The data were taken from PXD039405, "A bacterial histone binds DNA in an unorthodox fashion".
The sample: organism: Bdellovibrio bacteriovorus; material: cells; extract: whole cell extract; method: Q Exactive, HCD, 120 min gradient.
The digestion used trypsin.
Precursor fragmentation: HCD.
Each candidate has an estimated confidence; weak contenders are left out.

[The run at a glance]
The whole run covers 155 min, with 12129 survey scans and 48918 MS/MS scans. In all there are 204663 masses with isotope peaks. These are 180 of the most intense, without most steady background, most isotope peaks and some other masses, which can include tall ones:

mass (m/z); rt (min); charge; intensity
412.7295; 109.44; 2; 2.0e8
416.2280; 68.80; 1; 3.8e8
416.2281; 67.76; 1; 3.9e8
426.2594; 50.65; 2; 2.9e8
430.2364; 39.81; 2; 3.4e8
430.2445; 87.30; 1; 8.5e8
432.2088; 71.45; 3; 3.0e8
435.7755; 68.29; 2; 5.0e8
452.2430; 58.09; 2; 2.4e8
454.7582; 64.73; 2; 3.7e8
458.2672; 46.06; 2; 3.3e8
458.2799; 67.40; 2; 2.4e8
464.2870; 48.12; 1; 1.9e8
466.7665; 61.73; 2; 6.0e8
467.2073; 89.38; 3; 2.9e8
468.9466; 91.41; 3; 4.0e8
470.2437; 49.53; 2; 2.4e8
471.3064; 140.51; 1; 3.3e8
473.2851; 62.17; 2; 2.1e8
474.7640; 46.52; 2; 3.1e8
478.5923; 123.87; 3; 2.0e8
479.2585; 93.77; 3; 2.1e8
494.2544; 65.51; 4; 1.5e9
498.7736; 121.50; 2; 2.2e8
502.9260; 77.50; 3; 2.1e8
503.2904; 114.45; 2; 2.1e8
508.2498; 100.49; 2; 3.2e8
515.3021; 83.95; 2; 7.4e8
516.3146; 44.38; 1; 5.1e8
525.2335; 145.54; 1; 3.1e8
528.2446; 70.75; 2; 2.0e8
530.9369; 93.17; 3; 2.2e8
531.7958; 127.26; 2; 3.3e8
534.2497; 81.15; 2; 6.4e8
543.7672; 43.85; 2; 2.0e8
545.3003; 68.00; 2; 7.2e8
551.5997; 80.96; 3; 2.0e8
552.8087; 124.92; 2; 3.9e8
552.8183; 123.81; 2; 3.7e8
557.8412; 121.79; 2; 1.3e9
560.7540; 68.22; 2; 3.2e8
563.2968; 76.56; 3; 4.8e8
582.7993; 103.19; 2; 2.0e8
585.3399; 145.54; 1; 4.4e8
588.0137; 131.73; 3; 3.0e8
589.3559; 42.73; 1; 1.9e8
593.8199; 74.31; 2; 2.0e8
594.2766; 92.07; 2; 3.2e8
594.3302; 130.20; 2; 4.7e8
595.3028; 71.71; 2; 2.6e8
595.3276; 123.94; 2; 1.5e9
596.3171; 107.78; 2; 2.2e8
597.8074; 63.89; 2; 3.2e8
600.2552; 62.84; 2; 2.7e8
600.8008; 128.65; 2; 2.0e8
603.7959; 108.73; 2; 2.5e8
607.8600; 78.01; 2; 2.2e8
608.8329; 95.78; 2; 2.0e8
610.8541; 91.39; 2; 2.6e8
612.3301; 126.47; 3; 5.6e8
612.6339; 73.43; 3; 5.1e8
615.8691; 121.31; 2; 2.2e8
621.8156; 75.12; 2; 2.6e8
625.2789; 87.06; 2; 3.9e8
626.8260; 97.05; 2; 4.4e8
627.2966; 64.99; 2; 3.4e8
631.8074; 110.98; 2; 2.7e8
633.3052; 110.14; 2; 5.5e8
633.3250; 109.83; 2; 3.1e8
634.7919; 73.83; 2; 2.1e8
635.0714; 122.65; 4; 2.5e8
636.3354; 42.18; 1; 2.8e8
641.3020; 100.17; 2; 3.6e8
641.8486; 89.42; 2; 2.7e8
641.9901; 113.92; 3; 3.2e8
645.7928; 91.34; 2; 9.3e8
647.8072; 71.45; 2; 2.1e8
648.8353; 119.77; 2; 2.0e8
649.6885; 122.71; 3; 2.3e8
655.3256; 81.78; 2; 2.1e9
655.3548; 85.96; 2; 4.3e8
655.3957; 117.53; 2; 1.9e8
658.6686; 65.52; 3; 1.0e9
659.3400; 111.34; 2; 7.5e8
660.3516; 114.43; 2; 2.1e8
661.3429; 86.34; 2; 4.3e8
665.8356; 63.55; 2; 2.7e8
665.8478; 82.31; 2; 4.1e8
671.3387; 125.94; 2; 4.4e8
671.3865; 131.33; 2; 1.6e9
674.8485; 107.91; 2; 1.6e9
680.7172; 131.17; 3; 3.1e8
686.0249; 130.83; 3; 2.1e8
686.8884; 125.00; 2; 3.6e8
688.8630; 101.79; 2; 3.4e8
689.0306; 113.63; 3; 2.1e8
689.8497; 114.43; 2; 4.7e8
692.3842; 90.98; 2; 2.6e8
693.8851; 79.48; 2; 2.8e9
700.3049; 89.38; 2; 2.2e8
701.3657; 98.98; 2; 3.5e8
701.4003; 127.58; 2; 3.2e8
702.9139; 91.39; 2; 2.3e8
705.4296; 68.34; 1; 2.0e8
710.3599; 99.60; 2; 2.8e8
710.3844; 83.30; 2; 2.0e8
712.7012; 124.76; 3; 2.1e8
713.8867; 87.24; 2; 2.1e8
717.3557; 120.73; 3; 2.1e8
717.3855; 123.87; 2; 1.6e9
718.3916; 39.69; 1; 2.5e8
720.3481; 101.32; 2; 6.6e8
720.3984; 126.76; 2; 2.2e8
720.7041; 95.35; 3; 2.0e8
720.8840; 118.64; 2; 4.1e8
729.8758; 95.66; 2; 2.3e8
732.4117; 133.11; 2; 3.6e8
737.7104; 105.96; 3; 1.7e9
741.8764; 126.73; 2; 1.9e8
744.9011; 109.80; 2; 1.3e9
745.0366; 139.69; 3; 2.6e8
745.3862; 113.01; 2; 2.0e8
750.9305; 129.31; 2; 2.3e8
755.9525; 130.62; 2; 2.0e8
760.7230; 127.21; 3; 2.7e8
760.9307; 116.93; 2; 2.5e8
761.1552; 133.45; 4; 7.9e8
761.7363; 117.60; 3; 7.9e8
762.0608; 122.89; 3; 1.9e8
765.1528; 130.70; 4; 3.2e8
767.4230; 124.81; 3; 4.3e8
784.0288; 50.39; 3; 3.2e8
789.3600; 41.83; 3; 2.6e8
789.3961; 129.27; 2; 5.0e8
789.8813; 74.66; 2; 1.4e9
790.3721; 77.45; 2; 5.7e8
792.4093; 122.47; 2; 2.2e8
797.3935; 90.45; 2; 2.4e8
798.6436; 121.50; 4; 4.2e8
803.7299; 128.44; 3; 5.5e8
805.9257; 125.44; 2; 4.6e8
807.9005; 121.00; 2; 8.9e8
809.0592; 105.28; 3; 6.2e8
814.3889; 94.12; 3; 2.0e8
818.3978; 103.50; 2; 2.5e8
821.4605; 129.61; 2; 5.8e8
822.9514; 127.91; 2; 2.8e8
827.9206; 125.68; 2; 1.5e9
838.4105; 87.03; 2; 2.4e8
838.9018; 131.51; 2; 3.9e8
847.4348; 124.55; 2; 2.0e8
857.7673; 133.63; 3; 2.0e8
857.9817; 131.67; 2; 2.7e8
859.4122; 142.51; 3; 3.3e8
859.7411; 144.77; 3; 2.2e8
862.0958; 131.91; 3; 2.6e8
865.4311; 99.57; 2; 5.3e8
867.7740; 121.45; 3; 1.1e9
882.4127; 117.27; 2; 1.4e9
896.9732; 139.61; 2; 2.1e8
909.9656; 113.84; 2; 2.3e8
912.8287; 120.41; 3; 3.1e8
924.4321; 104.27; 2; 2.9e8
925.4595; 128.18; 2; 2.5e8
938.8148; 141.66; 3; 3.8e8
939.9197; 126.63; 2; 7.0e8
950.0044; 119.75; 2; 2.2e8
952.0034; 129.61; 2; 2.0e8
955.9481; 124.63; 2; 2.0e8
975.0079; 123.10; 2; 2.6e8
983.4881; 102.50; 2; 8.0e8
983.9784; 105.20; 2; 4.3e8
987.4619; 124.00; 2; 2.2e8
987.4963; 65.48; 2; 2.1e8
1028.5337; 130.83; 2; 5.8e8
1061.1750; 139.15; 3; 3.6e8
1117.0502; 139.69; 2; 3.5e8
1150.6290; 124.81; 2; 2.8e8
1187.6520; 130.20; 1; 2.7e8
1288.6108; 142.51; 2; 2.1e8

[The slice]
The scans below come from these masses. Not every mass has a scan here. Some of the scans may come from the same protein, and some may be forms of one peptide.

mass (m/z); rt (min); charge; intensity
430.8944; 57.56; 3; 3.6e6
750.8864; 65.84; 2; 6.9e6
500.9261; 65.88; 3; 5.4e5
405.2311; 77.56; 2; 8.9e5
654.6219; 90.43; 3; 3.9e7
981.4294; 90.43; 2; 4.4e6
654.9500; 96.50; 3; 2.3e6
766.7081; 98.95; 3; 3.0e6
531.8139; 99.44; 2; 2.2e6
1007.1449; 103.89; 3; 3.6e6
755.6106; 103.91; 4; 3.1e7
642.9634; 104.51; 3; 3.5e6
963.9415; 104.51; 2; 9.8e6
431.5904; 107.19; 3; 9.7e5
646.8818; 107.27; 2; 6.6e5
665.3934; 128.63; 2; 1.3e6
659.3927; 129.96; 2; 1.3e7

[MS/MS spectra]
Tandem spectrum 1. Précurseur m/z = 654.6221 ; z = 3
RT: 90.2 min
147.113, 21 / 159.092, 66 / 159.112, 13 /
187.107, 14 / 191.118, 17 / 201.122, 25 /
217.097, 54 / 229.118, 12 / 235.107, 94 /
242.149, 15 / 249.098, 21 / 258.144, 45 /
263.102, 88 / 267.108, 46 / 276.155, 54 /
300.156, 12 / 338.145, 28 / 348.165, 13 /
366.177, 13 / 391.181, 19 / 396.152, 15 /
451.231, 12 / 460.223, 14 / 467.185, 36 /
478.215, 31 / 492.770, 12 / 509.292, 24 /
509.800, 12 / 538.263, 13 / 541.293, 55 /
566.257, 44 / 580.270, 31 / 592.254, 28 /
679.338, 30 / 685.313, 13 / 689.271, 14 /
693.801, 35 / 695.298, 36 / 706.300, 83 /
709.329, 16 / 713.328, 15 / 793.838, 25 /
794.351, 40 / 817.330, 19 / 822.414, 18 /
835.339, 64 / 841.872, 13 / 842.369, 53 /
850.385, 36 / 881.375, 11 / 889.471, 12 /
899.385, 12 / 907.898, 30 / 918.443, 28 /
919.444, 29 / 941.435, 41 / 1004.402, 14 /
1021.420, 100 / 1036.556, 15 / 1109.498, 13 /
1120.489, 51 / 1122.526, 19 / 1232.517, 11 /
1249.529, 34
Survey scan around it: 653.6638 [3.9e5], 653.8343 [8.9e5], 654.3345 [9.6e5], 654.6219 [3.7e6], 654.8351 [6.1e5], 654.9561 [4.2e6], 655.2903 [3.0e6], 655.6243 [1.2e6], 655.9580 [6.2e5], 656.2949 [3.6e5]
Fragment annotation: 147.113 is y1 | 276.155 is y2 | 391.181 is y3 | 478.215 is y4 | 592.254 is y5 | 706.300 is y6 | 835.339 is y7 | 1021.420 is y8 | 1120.489 is y9 | 1249.529 is y10 | 693.801 is y11++ | 793.838 is y13++ | 850.385 is y14++ | 907.898 is y15++ | 263.102 is b2 | 713.328 is b6 | 842.369 is b7 | 941.435 is b8 | 258.144 is y2-H2O | 689.271 is y6-NH3 | 817.330 is y7-H2O | 1004.402 is y8-NH3 | 1232.517 is y10-NH3 | 841.872 is y14-NH3++ | 348.165 is b6-H2O++ | 1109.498 is b9-H2O | 235.107 is a2 | 201.122 is DI-CO internal | 229.118 is DI internal | 249.098 is EH-H2O internal | 267.108 is EH internal | 300.156 is DIA internal | 338.145 is AEH internal | 366.177 is HEV internal | 396.152 is EHE internal | 451.231 is IAEH internal | 467.185 is AEHE internal | 159.092 is imm. W
Match: FDIAEHEVWENNSDEK 99%
Protein: Uncharacterized protein (Bd2423, Q6MKH0)

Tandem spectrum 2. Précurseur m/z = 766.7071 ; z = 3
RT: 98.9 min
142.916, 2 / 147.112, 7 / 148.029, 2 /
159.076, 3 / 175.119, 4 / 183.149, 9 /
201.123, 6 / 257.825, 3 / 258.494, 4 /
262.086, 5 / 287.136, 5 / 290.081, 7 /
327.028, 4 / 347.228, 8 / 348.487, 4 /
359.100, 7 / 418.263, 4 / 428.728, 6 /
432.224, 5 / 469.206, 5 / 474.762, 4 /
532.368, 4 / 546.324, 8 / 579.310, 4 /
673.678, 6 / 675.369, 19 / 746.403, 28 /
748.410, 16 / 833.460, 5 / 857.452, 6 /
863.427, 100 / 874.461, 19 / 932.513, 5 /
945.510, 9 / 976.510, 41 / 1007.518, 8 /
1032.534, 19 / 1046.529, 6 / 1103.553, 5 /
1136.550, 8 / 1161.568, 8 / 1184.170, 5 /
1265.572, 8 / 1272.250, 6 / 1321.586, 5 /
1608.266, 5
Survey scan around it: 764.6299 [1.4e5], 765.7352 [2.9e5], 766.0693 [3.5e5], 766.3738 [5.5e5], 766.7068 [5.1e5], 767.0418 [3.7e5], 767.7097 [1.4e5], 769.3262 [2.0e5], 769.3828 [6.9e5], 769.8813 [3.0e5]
Fragment annotation: 147.112 is y1 | 347.228 is y3 | 418.263 is y4 | 546.324 is y5 | 675.369 is y6 | 746.403 is y7 | 874.461 is y8 | 945.510 is y9 | 1032.534 is y10 | 1161.568 is y11 | 1321.586 is y12 | 748.410 is b6 | 863.427 is b7 | 432.224 is b7++ | 976.510 is b8 | 1136.550 is b9 | 1265.572 is b10 | 201.123 is y4-NH3++ | 857.452 is y8-NH3 | 428.728 is y8-H2O++ | 159.076 is SA internal | 262.086 is C(+57.02)E-CO internal | 287.136 is SAQ internal | 290.081 is C(+57.02)E internal
Match: TLRDYVDIC(+57.02)ESAQAEQASLK as its M+1 isotope 99%
Protein: Uncharacterized protein (Bd2423, Q6MKH0)

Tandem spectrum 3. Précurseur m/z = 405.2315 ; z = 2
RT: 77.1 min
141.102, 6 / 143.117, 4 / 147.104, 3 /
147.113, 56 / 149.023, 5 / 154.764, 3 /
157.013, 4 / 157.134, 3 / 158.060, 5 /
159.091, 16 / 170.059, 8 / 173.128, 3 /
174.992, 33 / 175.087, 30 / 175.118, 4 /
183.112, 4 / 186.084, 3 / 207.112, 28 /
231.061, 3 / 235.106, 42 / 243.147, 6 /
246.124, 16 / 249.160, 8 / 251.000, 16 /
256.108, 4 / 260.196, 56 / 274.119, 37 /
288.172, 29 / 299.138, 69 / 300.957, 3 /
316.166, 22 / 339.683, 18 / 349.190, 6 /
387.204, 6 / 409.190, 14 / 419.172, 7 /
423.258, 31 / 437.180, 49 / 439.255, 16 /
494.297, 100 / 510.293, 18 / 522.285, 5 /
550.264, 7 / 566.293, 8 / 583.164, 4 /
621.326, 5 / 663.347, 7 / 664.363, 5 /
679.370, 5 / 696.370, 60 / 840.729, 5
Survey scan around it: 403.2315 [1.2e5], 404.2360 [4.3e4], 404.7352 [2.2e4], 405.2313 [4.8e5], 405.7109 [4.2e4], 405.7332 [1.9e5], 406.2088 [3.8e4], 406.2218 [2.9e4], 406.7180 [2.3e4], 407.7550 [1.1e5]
Fragment annotation: no ion series assigned
Match: no peptide assigned

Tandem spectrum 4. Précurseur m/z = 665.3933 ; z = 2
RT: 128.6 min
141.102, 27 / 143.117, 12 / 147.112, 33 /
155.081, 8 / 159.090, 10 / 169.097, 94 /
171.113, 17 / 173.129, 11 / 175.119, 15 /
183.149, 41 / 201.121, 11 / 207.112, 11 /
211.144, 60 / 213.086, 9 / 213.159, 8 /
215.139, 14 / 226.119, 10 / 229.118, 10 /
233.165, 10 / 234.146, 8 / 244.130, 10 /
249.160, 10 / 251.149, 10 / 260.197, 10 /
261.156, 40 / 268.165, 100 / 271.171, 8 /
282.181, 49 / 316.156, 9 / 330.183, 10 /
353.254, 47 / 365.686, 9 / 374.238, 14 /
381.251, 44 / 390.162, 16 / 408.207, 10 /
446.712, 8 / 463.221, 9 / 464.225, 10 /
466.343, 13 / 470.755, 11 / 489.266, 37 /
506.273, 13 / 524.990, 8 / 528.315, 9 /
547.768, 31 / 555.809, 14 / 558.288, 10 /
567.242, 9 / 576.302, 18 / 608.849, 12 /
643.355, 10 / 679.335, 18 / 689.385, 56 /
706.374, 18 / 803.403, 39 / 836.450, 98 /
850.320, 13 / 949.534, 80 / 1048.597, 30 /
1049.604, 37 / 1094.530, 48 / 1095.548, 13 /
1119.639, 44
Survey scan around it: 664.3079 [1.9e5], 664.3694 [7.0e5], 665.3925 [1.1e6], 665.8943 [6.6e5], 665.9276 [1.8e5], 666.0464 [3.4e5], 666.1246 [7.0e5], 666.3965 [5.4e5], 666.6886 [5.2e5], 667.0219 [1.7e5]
Fragment annotation: 147.112 is y1 | 261.156 is y2 | 374.238 is y3 | 489.266 is y4 | 689.385 is y6 | 836.450 is y7 | 949.534 is y8 | 1048.597 is y9 | 1119.639 is y10 | 608.849 is y11++ | 211.144 is b2 | 282.181 is b3 | 381.251 is b4 | 244.130 is y2-NH3 | 183.149 is a2 | 353.254 is a4 | 141.102 is PA-CO internal | 143.117 is AV-CO internal | 169.097 is PA internal | 171.113 is AV internal | 173.129 is SI-CO internal | 201.121 is SI internal | 213.159 is VL internal | 229.118 is ID internal | 268.165 is PAV internal | 463.221 is FSID internal | 528.315 is PAVLF internal | 1049.604 is y9 isotope
Match: LPAVLFSIDINK 99%
Protein: Pilus assembly protein PilO (pilO, Q6MPI8)

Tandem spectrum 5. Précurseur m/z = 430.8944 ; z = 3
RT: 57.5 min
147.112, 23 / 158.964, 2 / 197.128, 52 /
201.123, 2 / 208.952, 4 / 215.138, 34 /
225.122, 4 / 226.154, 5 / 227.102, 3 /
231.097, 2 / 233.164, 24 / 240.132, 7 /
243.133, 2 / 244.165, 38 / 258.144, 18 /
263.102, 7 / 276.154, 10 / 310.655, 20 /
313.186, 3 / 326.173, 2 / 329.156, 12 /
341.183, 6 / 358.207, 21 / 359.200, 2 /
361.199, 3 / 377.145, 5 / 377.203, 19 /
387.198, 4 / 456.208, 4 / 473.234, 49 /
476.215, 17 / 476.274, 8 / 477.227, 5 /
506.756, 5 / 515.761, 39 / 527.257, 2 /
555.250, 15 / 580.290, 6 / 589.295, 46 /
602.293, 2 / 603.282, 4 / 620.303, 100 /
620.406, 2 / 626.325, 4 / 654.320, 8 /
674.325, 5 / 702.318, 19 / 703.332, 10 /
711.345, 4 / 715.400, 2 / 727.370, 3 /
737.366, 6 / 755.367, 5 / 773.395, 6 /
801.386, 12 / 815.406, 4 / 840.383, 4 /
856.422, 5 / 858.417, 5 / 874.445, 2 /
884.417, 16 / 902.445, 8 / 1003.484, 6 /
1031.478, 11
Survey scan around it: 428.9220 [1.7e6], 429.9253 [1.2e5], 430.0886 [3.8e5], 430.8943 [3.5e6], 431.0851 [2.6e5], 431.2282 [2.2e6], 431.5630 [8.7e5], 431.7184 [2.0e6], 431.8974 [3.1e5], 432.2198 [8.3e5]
Fragment annotation: 147.112 is y1 | 276.154 is y2 | 377.203 is y3 | 476.274 is y4 | 515.761 is y9++ | 589.295 is y10++ | 815.406 is b7 | 258.144 is y2-H2O | 506.756 is y9-H2O++ | 580.290 is y10-H2O++ | 233.164 is a2 | 326.173 is PEV internal | 329.156 is GRD internal | 361.199 is FGR internal
Match: LFGRDPEVTEK 99%
Protein: Uncharacterized protein (Bd2423, Q6MKH0)

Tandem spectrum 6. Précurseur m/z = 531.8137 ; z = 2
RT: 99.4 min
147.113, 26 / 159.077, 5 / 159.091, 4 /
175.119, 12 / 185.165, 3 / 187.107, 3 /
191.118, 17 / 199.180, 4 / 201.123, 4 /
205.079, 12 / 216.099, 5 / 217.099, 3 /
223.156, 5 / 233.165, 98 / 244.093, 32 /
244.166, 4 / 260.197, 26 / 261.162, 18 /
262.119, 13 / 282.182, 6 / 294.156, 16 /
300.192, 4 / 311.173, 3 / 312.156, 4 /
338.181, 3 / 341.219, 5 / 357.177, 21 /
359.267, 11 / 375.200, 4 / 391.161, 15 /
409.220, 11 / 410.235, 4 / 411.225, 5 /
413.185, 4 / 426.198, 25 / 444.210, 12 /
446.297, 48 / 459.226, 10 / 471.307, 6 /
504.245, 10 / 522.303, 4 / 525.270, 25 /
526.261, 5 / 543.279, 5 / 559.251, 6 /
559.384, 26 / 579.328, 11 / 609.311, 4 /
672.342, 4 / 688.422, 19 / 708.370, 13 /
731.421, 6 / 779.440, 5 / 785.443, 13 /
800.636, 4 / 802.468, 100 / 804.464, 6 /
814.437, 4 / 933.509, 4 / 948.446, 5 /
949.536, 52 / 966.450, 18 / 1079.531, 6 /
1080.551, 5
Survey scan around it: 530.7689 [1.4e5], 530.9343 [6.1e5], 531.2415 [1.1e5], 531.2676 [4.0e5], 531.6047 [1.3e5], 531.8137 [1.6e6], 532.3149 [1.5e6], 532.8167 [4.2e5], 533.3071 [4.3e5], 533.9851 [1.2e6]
Fragment annotation: 147.113 is y1 | 260.197 is y2 | 359.267 is y3 | 446.297 is y4 | 559.384 is y5 | 688.422 is y6 | 802.468 is y7 | 949.536 is y8 | 261.162 is b2 | 375.200 is b3 | 504.245 is b4 | 785.443 is y7-NH3 | 233.165 is a2 | 187.107 is SV internal | 201.123 is IS internal | 216.099 is NE-CO internal | 244.093 is NE internal | 262.119 is FN internal | 282.182 is ISV-H2O internal | 300.192 is ISV internal | 357.177 is NEI internal | 391.161 is FNE internal | 444.210 is NEIS internal
Match: IFNEISVIK 99%
Protein: Release factor glutamine methyltransferase (hemK, Q6MRK8)

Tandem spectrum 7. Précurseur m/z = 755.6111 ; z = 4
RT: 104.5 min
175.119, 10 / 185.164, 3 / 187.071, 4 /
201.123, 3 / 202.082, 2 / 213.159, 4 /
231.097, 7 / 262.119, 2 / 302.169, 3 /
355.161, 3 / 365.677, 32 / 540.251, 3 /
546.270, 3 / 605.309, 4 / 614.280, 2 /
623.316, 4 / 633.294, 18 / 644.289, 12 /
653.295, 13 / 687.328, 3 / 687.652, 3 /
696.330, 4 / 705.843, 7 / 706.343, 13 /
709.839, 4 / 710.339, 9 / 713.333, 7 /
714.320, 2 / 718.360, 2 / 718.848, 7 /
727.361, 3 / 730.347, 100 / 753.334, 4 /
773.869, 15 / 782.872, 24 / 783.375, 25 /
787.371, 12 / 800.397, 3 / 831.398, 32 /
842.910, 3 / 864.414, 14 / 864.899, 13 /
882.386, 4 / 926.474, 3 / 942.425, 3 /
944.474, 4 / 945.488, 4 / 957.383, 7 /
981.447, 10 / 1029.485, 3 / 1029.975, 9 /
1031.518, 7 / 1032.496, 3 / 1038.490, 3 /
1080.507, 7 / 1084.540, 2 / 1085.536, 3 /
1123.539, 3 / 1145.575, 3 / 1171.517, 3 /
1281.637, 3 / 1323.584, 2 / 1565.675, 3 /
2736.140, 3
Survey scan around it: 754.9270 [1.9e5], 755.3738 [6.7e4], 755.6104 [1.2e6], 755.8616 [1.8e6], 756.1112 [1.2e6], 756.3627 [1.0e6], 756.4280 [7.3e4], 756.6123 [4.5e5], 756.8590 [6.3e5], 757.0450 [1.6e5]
Fragment annotation: 175.119 is y1 | 546.270 is y4 | 633.294 is y5 | 730.347 is y6 | 365.677 is y6++ | 831.398 is y7 | 944.474 is y8 | 1031.518 is y9 | 1145.575 is y10 | 187.071 is b2 | 623.316 is b6 | 1323.584 is b12 | 718.848 is b13++ | 782.872 is b14++ | 864.414 is b15++ | 1038.490 is b18++ | 713.333 is y6-NH3 | 926.474 is y8-H2O | 783.375 is y13-H2O++ | 355.161 is b4-H2O | 605.309 is b6-H2O | 653.295 is b12-H2O++ | 709.839 is b13-H2O++ | 773.869 is b14-H2O++ | 1029.485 is b18-H2O++ | 1029.975 is b18-NH3++ | 201.123 is SI internal | 202.082 is NS internal | 262.119 is FN internal | 302.169 is STL internal
Match: EGVSIHPYHDSTLQYFNSLTPSQQDR 99%
Protein: Uncharacterized protein (Bd2423, Q6MKH0)

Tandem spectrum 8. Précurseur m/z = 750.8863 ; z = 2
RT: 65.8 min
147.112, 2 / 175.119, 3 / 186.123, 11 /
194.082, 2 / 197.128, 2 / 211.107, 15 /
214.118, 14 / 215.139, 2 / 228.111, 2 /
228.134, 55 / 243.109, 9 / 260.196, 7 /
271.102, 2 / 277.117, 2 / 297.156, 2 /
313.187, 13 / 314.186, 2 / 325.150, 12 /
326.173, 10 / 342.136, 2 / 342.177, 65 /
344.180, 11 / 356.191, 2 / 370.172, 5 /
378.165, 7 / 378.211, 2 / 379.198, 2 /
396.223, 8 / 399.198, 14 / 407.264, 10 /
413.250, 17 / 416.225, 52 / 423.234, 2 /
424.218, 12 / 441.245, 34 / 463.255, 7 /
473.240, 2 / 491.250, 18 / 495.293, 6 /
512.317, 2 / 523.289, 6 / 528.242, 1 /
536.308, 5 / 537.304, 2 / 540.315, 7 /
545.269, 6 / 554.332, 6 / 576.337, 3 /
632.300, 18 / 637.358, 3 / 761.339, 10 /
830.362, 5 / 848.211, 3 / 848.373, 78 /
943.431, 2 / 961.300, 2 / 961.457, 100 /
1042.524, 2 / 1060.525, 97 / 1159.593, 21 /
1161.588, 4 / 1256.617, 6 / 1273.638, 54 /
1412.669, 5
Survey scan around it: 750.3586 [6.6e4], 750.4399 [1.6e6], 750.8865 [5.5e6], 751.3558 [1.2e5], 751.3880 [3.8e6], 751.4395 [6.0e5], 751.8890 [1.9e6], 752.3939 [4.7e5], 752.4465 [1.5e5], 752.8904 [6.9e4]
Fragment annotation: 175.119 is y1 | 416.225 is y4 | 545.269 is y5 | 632.300 is y6 | 761.339 is y7 | 848.373 is y8 | 961.457 is y9 | 1060.525 is y10 | 1159.593 is y11 | 1273.638 is y12 | 228.134 is b2 | 342.177 is b3 | 441.245 is b4 | 540.315 is b5 | 399.198 is y4-NH3 | 528.242 is y5-NH3 | 830.362 is y8-H2O | 1042.524 is y10-H2O | 1256.617 is y12-NH3 | 211.107 is b2-NH3 | 325.150 is b3-NH3 | 423.234 is b4-H2O | 424.218 is b4-NH3 | 523.289 is b5-NH3 | 413.250 is a4 | 512.317 is a5 | 186.123 is NV-CO internal | 214.118 is NV internal | 243.109 is QN internal | 313.187 is NVV internal
Match: VQNVVISESEPGSR 99%
Protein: Pilus assembly protein PilO (pilO, Q6MPI8)

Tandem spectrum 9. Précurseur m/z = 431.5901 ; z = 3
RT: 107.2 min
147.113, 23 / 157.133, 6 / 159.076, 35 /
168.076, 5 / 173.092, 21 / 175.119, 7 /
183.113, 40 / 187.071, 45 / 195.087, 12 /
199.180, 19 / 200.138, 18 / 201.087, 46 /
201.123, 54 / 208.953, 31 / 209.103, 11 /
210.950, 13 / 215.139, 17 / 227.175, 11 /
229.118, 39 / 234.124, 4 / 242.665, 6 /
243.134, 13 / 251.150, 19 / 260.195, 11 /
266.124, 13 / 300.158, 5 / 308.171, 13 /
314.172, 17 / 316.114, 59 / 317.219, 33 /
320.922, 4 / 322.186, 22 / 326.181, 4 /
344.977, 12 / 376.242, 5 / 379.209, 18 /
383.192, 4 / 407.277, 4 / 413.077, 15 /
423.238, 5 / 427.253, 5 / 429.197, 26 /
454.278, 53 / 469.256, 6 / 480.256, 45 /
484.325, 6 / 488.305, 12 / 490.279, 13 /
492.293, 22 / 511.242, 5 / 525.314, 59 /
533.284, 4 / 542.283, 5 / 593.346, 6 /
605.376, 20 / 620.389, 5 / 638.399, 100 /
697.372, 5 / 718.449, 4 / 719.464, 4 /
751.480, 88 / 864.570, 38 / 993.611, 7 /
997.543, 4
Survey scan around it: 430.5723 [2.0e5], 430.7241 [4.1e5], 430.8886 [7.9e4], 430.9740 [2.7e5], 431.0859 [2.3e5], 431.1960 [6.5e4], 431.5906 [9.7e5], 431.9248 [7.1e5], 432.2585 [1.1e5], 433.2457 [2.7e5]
Fragment annotation: 147.113 is y1 | 260.195 is y2 | 317.219 is y3 | 454.278 is y4 | 525.314 is y5 | 638.399 is y6 | 751.480 is y7 | 376.242 is y7++ | 864.570 is y8 | 993.611 is y9 | 229.118 is b2 | 300.158 is b3 | 429.197 is b4 | 542.283 is b5 | 488.305 is y9-H2O++ | 201.123 is a2 | 159.076 is DA-CO internal | 173.092 is AE-CO internal | 187.071 is DA internal | 195.087 is HG internal | 199.180 is LL-CO internal | 201.087 is AE internal | 209.103 is AH internal | 215.139 is EL-CO internal | 227.175 is LL internal | 243.134 is EL internal | 266.124 is AHG internal | 308.171 is HGL internal | 314.172 is AEL internal | 316.114 is DAE internal | 379.209 is LAHG internal | 427.253 is AELL internal
Match: LDAELLLAHGLK 99%
Protein: Release factor glutamine methyltransferase (hemK, Q6MRK8)
Probably mixed in: IHAFIDIGFTR, 3+, precursor 430.57. Ions: 175.119 is y1 | 251.150 is b2 | 322.186 is b3 | 423.238 is y3 | 469.256 is b4 | 480.256 is y4

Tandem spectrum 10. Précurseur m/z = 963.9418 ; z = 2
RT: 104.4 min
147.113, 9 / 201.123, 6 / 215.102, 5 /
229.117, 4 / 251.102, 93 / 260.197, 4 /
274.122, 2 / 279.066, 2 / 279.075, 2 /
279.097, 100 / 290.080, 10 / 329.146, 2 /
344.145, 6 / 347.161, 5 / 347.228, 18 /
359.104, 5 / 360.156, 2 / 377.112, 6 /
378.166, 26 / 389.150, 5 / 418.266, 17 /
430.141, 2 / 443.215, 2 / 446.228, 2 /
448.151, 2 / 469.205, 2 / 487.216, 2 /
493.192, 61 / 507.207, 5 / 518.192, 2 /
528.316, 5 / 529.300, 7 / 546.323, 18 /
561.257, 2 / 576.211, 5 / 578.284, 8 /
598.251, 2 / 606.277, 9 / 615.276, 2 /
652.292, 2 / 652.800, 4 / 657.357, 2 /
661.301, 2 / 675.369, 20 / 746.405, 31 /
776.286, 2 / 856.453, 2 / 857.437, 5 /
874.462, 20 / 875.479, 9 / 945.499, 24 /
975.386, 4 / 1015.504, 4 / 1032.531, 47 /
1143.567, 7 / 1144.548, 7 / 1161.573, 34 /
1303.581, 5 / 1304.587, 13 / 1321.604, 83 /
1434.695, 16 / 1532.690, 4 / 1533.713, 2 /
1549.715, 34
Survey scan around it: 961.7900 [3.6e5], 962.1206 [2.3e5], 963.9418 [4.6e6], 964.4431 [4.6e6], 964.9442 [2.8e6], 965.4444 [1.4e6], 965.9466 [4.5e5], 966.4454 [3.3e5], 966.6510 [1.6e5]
Fragment annotation: 147.113 is y1 | 260.197 is y2 | 347.228 is y3 | 418.266 is y4 | 546.323 is y5 | 675.369 is y6 | 746.405 is y7 | 874.462 is y8 | 945.499 is y9 | 1032.531 is y10 | 1161.573 is y11 | 1321.604 is y12 | 661.301 is y12++ | 1434.695 is y13 | 1549.715 is y14 | 279.097 is b2 | 378.166 is b3 | 493.192 is b4 | 606.277 is b5 | 528.316 is y5-H2O | 529.300 is y5-NH3 | 657.357 is y6-H2O | 856.453 is y8-H2O | 857.437 is y8-NH3 | 1015.504 is y10-NH3 | 1143.567 is y11-H2O | 1144.548 is y11-NH3 | 1304.587 is y12-NH3 | 1532.690 is y14-NH3 | 360.156 is b3-H2O | 251.102 is a2 | 578.284 is a5 | 201.123 is SL internal | 215.102 is VD internal | 229.117 is DI internal | 274.122 is IC(+57.02) internal | 290.080 is C(+57.02)E internal | 329.146 is QAE internal | 359.104 is C(+57.02)ES-H2O internal | 377.112 is C(+57.02)ES internal | 389.150 is DIC(+57.02) internal | 448.151 is C(+57.02)ESA internal | 518.192 is DIC(+57.02)E internal
Match: DYVDIC(+57.02)ESAQAEQASLK 99%
Protein: Uncharacterized protein (Bd2423, Q6MKH0)

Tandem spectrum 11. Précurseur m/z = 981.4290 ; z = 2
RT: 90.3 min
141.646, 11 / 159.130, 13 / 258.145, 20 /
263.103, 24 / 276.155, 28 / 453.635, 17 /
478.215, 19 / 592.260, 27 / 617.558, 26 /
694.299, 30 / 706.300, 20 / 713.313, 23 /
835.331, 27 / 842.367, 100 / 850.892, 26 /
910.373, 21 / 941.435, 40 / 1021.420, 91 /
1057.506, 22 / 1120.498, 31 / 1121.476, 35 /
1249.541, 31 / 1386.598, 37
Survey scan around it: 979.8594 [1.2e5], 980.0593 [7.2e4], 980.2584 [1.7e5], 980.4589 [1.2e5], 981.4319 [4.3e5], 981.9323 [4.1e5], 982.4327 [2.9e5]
Same neutral mass as scan 1, in a different charge state and at about the same time. Shared peaks include scan 1's b8, y2, y4, y5, y6, y8, y9 and y10.
Fragment annotation: 276.155 is y2 | 478.215 is y4 | 592.260 is y5 | 706.300 is y6 | 1021.420 is y8 | 1120.498 is y9 | 1249.541 is y10 | 1386.598 is y11 | 263.103 is b2 | 842.367 is b7 | 941.435 is b8 | 258.145 is y2-H2O
Match: FDIAEHEVWENNSDEK 99%
Protein: Uncharacterized protein (Bd2423, Q6MKH0)

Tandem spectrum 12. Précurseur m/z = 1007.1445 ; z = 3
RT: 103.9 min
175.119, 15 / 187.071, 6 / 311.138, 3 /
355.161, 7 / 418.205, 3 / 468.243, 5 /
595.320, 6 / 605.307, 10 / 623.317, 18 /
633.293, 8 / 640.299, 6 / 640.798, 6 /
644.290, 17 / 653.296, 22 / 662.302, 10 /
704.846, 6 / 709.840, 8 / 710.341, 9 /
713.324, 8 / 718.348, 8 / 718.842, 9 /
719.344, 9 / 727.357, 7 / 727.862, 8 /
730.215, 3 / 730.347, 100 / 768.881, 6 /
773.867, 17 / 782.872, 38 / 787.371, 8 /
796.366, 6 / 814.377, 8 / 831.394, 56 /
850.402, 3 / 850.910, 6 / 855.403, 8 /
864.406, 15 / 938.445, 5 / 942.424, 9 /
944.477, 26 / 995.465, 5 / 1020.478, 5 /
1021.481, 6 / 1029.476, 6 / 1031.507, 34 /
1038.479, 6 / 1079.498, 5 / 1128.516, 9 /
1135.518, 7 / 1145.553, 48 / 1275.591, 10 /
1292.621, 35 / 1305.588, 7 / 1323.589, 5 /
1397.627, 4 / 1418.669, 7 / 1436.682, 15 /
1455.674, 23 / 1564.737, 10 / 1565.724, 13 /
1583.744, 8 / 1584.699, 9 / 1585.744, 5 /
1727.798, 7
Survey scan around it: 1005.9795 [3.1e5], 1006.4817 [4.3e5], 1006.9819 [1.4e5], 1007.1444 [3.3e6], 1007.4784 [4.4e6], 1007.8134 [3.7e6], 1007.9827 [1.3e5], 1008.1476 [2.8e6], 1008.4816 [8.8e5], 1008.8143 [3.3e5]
Same neutral mass as scan 7, at another charge. The peaks in common include scan 7's b18++, y1, y5, y6, y7, y8, y9 and y10.
Fragment annotation: 175.119 is y1 | 418.205 is y3 | 633.293 is y5 | 730.347 is y6 | 831.394 is y7 | 944.477 is y8 | 1031.507 is y9 | 1145.553 is y10 | 1292.621 is y11 | 1455.674 is y12 | 1583.744 is y13 | 187.071 is b2 | 623.317 is b6 | 1135.518 is b10 | 1323.589 is b12 | 662.302 is b12++ | 1436.682 is b13 | 718.842 is b13++ | 1564.737 is b14 | 782.872 is b14++ | 1727.798 is b15 | 864.406 is b15++ | 1038.479 is b18++ | 713.324 is y6-NH3 | 1128.516 is y10-NH3 | 1275.591 is y11-NH3 | 719.344 is y12-H2O++ | 1565.724 is y13-H2O | 355.161 is b4-H2O | 468.243 is b5-H2O | 605.307 is b6-H2O | 1305.588 is b12-H2O | 653.296 is b12-H2O++ | 1418.669 is b13-H2O | 709.840 is b13-H2O++ | 773.867 is b14-H2O++ | 855.403 is b15-H2O++ | 1029.476 is b18-H2O++ | 595.320 is a6 | 311.138 is YF internal | 710.341 is b13-H2O++ isotope
Match: EGVSIHPYHDSTLQYFNSLTPSQQDR 99%
Protein: Uncharacterized protein (Bd2423, Q6MKH0)

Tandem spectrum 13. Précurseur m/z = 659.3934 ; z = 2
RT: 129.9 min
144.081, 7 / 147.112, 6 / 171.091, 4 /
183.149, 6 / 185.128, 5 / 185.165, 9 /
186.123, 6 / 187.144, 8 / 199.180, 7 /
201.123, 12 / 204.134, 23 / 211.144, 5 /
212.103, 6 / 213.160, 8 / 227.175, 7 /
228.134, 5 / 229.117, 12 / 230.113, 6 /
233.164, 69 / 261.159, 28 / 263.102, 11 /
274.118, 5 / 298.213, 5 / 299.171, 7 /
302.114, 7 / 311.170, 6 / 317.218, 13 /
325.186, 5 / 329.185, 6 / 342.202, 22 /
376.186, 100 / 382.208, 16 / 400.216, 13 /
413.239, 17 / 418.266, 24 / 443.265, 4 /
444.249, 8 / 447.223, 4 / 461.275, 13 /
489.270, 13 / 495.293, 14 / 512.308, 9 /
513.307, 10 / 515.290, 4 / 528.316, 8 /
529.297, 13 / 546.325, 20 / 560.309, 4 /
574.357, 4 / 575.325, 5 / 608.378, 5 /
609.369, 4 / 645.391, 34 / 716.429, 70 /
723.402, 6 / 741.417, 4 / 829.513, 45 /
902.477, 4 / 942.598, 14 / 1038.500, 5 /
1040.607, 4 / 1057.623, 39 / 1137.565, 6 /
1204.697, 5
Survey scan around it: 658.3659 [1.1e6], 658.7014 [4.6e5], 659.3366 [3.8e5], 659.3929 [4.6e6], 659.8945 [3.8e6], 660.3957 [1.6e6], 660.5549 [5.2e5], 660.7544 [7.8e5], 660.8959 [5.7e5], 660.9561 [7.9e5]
Fragment annotation: 147.112 is y1 | 204.134 is y2 | 317.218 is y3 | 418.266 is y4 | 546.325 is y5 | 645.391 is y6 | 716.429 is y7 | 829.513 is y8 | 942.598 is y9 | 1057.623 is y10 | 1204.697 is y11 | 261.159 is b2 | 376.186 is b3 | 489.270 is b4 | 186.123 is y2-H2O | 528.316 is y5-H2O | 529.297 is y5-NH3 | 233.164 is a2 | 461.275 is a4 | 185.128 is LA internal | 199.180 is LL-CO internal | 201.123 is DL-CO internal | 212.103 is QT-H2O internal | 227.175 is LL internal | 228.134 is VQ internal | 229.117 is DL internal | 230.113 is QT internal | 263.102 is FD internal | 298.213 is LLA internal | 299.171 is AVQ internal | 342.202 is DLL internal | 400.216 is AVQT internal | 413.239 is DLLA internal
Match: LFDLLAVQTIGK 99%
Protein: Pilus assembly protein PilO (pilO, Q6MPI8)

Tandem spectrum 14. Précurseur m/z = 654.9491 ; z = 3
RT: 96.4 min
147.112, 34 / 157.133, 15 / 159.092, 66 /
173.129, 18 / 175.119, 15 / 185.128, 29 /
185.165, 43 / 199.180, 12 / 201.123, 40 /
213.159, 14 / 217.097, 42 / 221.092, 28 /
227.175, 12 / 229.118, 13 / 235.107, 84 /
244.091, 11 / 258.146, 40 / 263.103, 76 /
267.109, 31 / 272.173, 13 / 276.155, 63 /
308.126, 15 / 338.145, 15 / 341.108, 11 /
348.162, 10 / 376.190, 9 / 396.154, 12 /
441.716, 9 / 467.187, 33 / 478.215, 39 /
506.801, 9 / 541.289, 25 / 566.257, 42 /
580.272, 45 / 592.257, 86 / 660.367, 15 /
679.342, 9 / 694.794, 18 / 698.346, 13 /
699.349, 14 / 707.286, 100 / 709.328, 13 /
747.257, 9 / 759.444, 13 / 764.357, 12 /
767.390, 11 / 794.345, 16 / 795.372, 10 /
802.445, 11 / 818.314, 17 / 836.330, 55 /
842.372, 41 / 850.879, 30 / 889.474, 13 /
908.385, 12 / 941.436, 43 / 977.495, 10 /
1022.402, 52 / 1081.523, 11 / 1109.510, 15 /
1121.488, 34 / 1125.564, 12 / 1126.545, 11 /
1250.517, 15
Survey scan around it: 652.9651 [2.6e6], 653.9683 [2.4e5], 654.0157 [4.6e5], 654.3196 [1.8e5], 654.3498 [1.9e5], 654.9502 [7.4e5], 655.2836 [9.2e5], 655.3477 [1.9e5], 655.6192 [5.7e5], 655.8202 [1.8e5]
Against scan 1, this peptide measures about 0.98 Da heavier. Shared peaks include scan 1's b2, b7, b8, y1, y2, y4 and y5. Moved by the same mass: that scan's y6 to 707.286, y7 to 836.330, y8 to 1022.402, y9 to 1121.488, y10 to 1250.517.
Fragment annotation: 147.112 is y1 | 276.155 is y2 | 478.215 is y4 | 592.257 is y5 | 707.286 is y6 | 836.330 is y7 | 1022.402 is y8 | 1121.488 is y9 | 1250.517 is y10 | 794.345 is y13++ | 850.879 is y14++ | 908.385 is y15++ | 263.103 is b2 | 376.190 is b3 | 842.372 is b7 | 941.436 is b8 | 258.146 is y2-H2O | 818.314 is y7-H2O | 348.162 is b6-H2O++ | 1109.510 is b9-H2O | 235.107 is a2 | 157.133 is IA-CO internal | 185.128 is IA internal | 201.123 is DI-CO internal | 229.118 is DI internal | 267.109 is EH internal | 338.145 is AEH internal | 396.154 is EHE internal | 467.187 is AEHE internal | 159.092 is imm. W
Match: FDIAEHEVWEN(+0.98)NSDEK 90%; FDIAEHEVWENN(+0.98)SDEK 5%
The site of the modification is ambiguous.
Protein: Uncharacterized protein (Bd2423, Q6MKH0)

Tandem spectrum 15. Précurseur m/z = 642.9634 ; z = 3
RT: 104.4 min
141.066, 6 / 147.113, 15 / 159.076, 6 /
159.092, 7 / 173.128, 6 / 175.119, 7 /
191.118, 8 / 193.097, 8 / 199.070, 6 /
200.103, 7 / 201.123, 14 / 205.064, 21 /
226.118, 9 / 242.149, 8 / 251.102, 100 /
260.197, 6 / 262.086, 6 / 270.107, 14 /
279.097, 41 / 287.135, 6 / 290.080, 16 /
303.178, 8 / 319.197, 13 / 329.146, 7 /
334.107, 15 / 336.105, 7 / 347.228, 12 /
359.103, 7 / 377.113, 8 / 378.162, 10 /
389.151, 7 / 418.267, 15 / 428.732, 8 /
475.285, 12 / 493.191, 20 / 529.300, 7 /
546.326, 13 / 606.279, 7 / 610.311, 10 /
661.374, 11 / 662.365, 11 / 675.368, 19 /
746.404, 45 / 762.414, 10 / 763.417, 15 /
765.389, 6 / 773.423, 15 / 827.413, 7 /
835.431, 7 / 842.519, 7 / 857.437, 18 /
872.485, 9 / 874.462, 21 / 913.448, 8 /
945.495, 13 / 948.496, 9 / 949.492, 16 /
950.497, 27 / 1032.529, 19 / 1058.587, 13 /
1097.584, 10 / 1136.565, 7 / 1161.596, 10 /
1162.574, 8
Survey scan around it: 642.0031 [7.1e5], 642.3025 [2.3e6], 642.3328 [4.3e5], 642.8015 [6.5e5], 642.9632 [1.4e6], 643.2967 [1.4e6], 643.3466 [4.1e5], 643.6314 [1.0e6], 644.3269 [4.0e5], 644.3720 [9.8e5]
The same neutral mass as scan 10, at another charge and at about the same time. Recurring here: scan 10's y3, y4, y5, y6, y7, y8, y9 and y10.
Fragment annotation: 147.113 is y1 | 260.197 is y2 | 347.228 is y3 | 418.267 is y4 | 546.326 is y5 | 675.368 is y6 | 746.404 is y7 | 874.462 is y8 | 945.495 is y9 | 1032.529 is y10 | 279.097 is b2 | 378.162 is b3 | 493.191 is b4 | 606.279 is b5 | 201.123 is y4-NH3++ | 529.300 is y5-NH3 | 857.437 is y8-NH3 | 428.732 is y8-H2O++ | 251.102 is a2 | 141.066 is SA-H2O internal | 159.076 is SA internal | 200.103 is AQ internal | 262.086 is C(+57.02)E-CO internal | 287.135 is SAQ internal | 290.080 is C(+57.02)E internal | 329.146 is QAE internal | 359.103 is C(+57.02)ES-H2O internal | 377.113 is C(+57.02)ES internal | 389.151 is DIC(+57.02) internal
Match: DYVDIC(+57.02)ESAQAEQASLK 99%
Protein: Uncharacterized protein (Bd2423, Q6MKH0)

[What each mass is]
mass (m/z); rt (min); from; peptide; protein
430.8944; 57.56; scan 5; LFGRDPEVTEK; Uncharacterized protein (Q6MKH0)
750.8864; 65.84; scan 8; VQNVVISESEPGSR; pilO
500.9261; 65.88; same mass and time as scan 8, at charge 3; VQNVVISESEPGSR; pilO
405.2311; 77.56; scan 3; no label; -
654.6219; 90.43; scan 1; FDIAEHEVWENNSDEK; Uncharacterized protein (Q6MKH0)
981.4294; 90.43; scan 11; FDIAEHEVWENNSDEK; Uncharacterized protein (Q6MKH0)
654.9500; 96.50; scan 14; FDIAEHEVWEN(+0.98)NSDEK (site uncertain); Uncharacterized protein (Q6MKH0)
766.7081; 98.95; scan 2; TLRDYVDIC(+57.02)ESAQAEQASLK as its M+1 isotope; Uncharacterized protein (Q6MKH0)
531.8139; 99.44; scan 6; IFNEISVIK; hemK
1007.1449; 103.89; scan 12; EGVSIHPYHDSTLQYFNSLTPSQQDR; Uncharacterized protein (Q6MKH0)
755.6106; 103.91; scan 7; EGVSIHPYHDSTLQYFNSLTPSQQDR; Uncharacterized protein (Q6MKH0)
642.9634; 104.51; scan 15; DYVDIC(+57.02)ESAQAEQASLK; Uncharacterized protein (Q6MKH0)
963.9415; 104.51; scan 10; DYVDIC(+57.02)ESAQAEQASLK; Uncharacterized protein (Q6MKH0)
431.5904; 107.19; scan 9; LDAELLLAHGLK; hemK
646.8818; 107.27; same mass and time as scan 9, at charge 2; LDAELLLAHGLK; hemK
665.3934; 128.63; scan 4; LPAVLFSIDINK; pilO
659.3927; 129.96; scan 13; LFDLLAVQTIGK; pilO

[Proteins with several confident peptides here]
- Scans 1, 2, 5, 7, 10, 11, 12, 14 and 15: 5 peptides of Uncharacterized protein (Bd2423, Q6MKH0). These scans cover residues 20-45, 49-68, 134-144 and 163-178 of its 209 residues.
- Scans 4, 8 and 13: 3 peptides of Pilus assembly protein PilO (pilO, Q6MPI8). These scans cover residues 4-15, 87-98 and 157-170 of its 197 residues.
- Scans 6 and 9: 2 peptides of Release factor glutamine methyltransferase (hemK, Q6MRK8). These scans cover residues 24-35 and 270-278 of its 293 residues.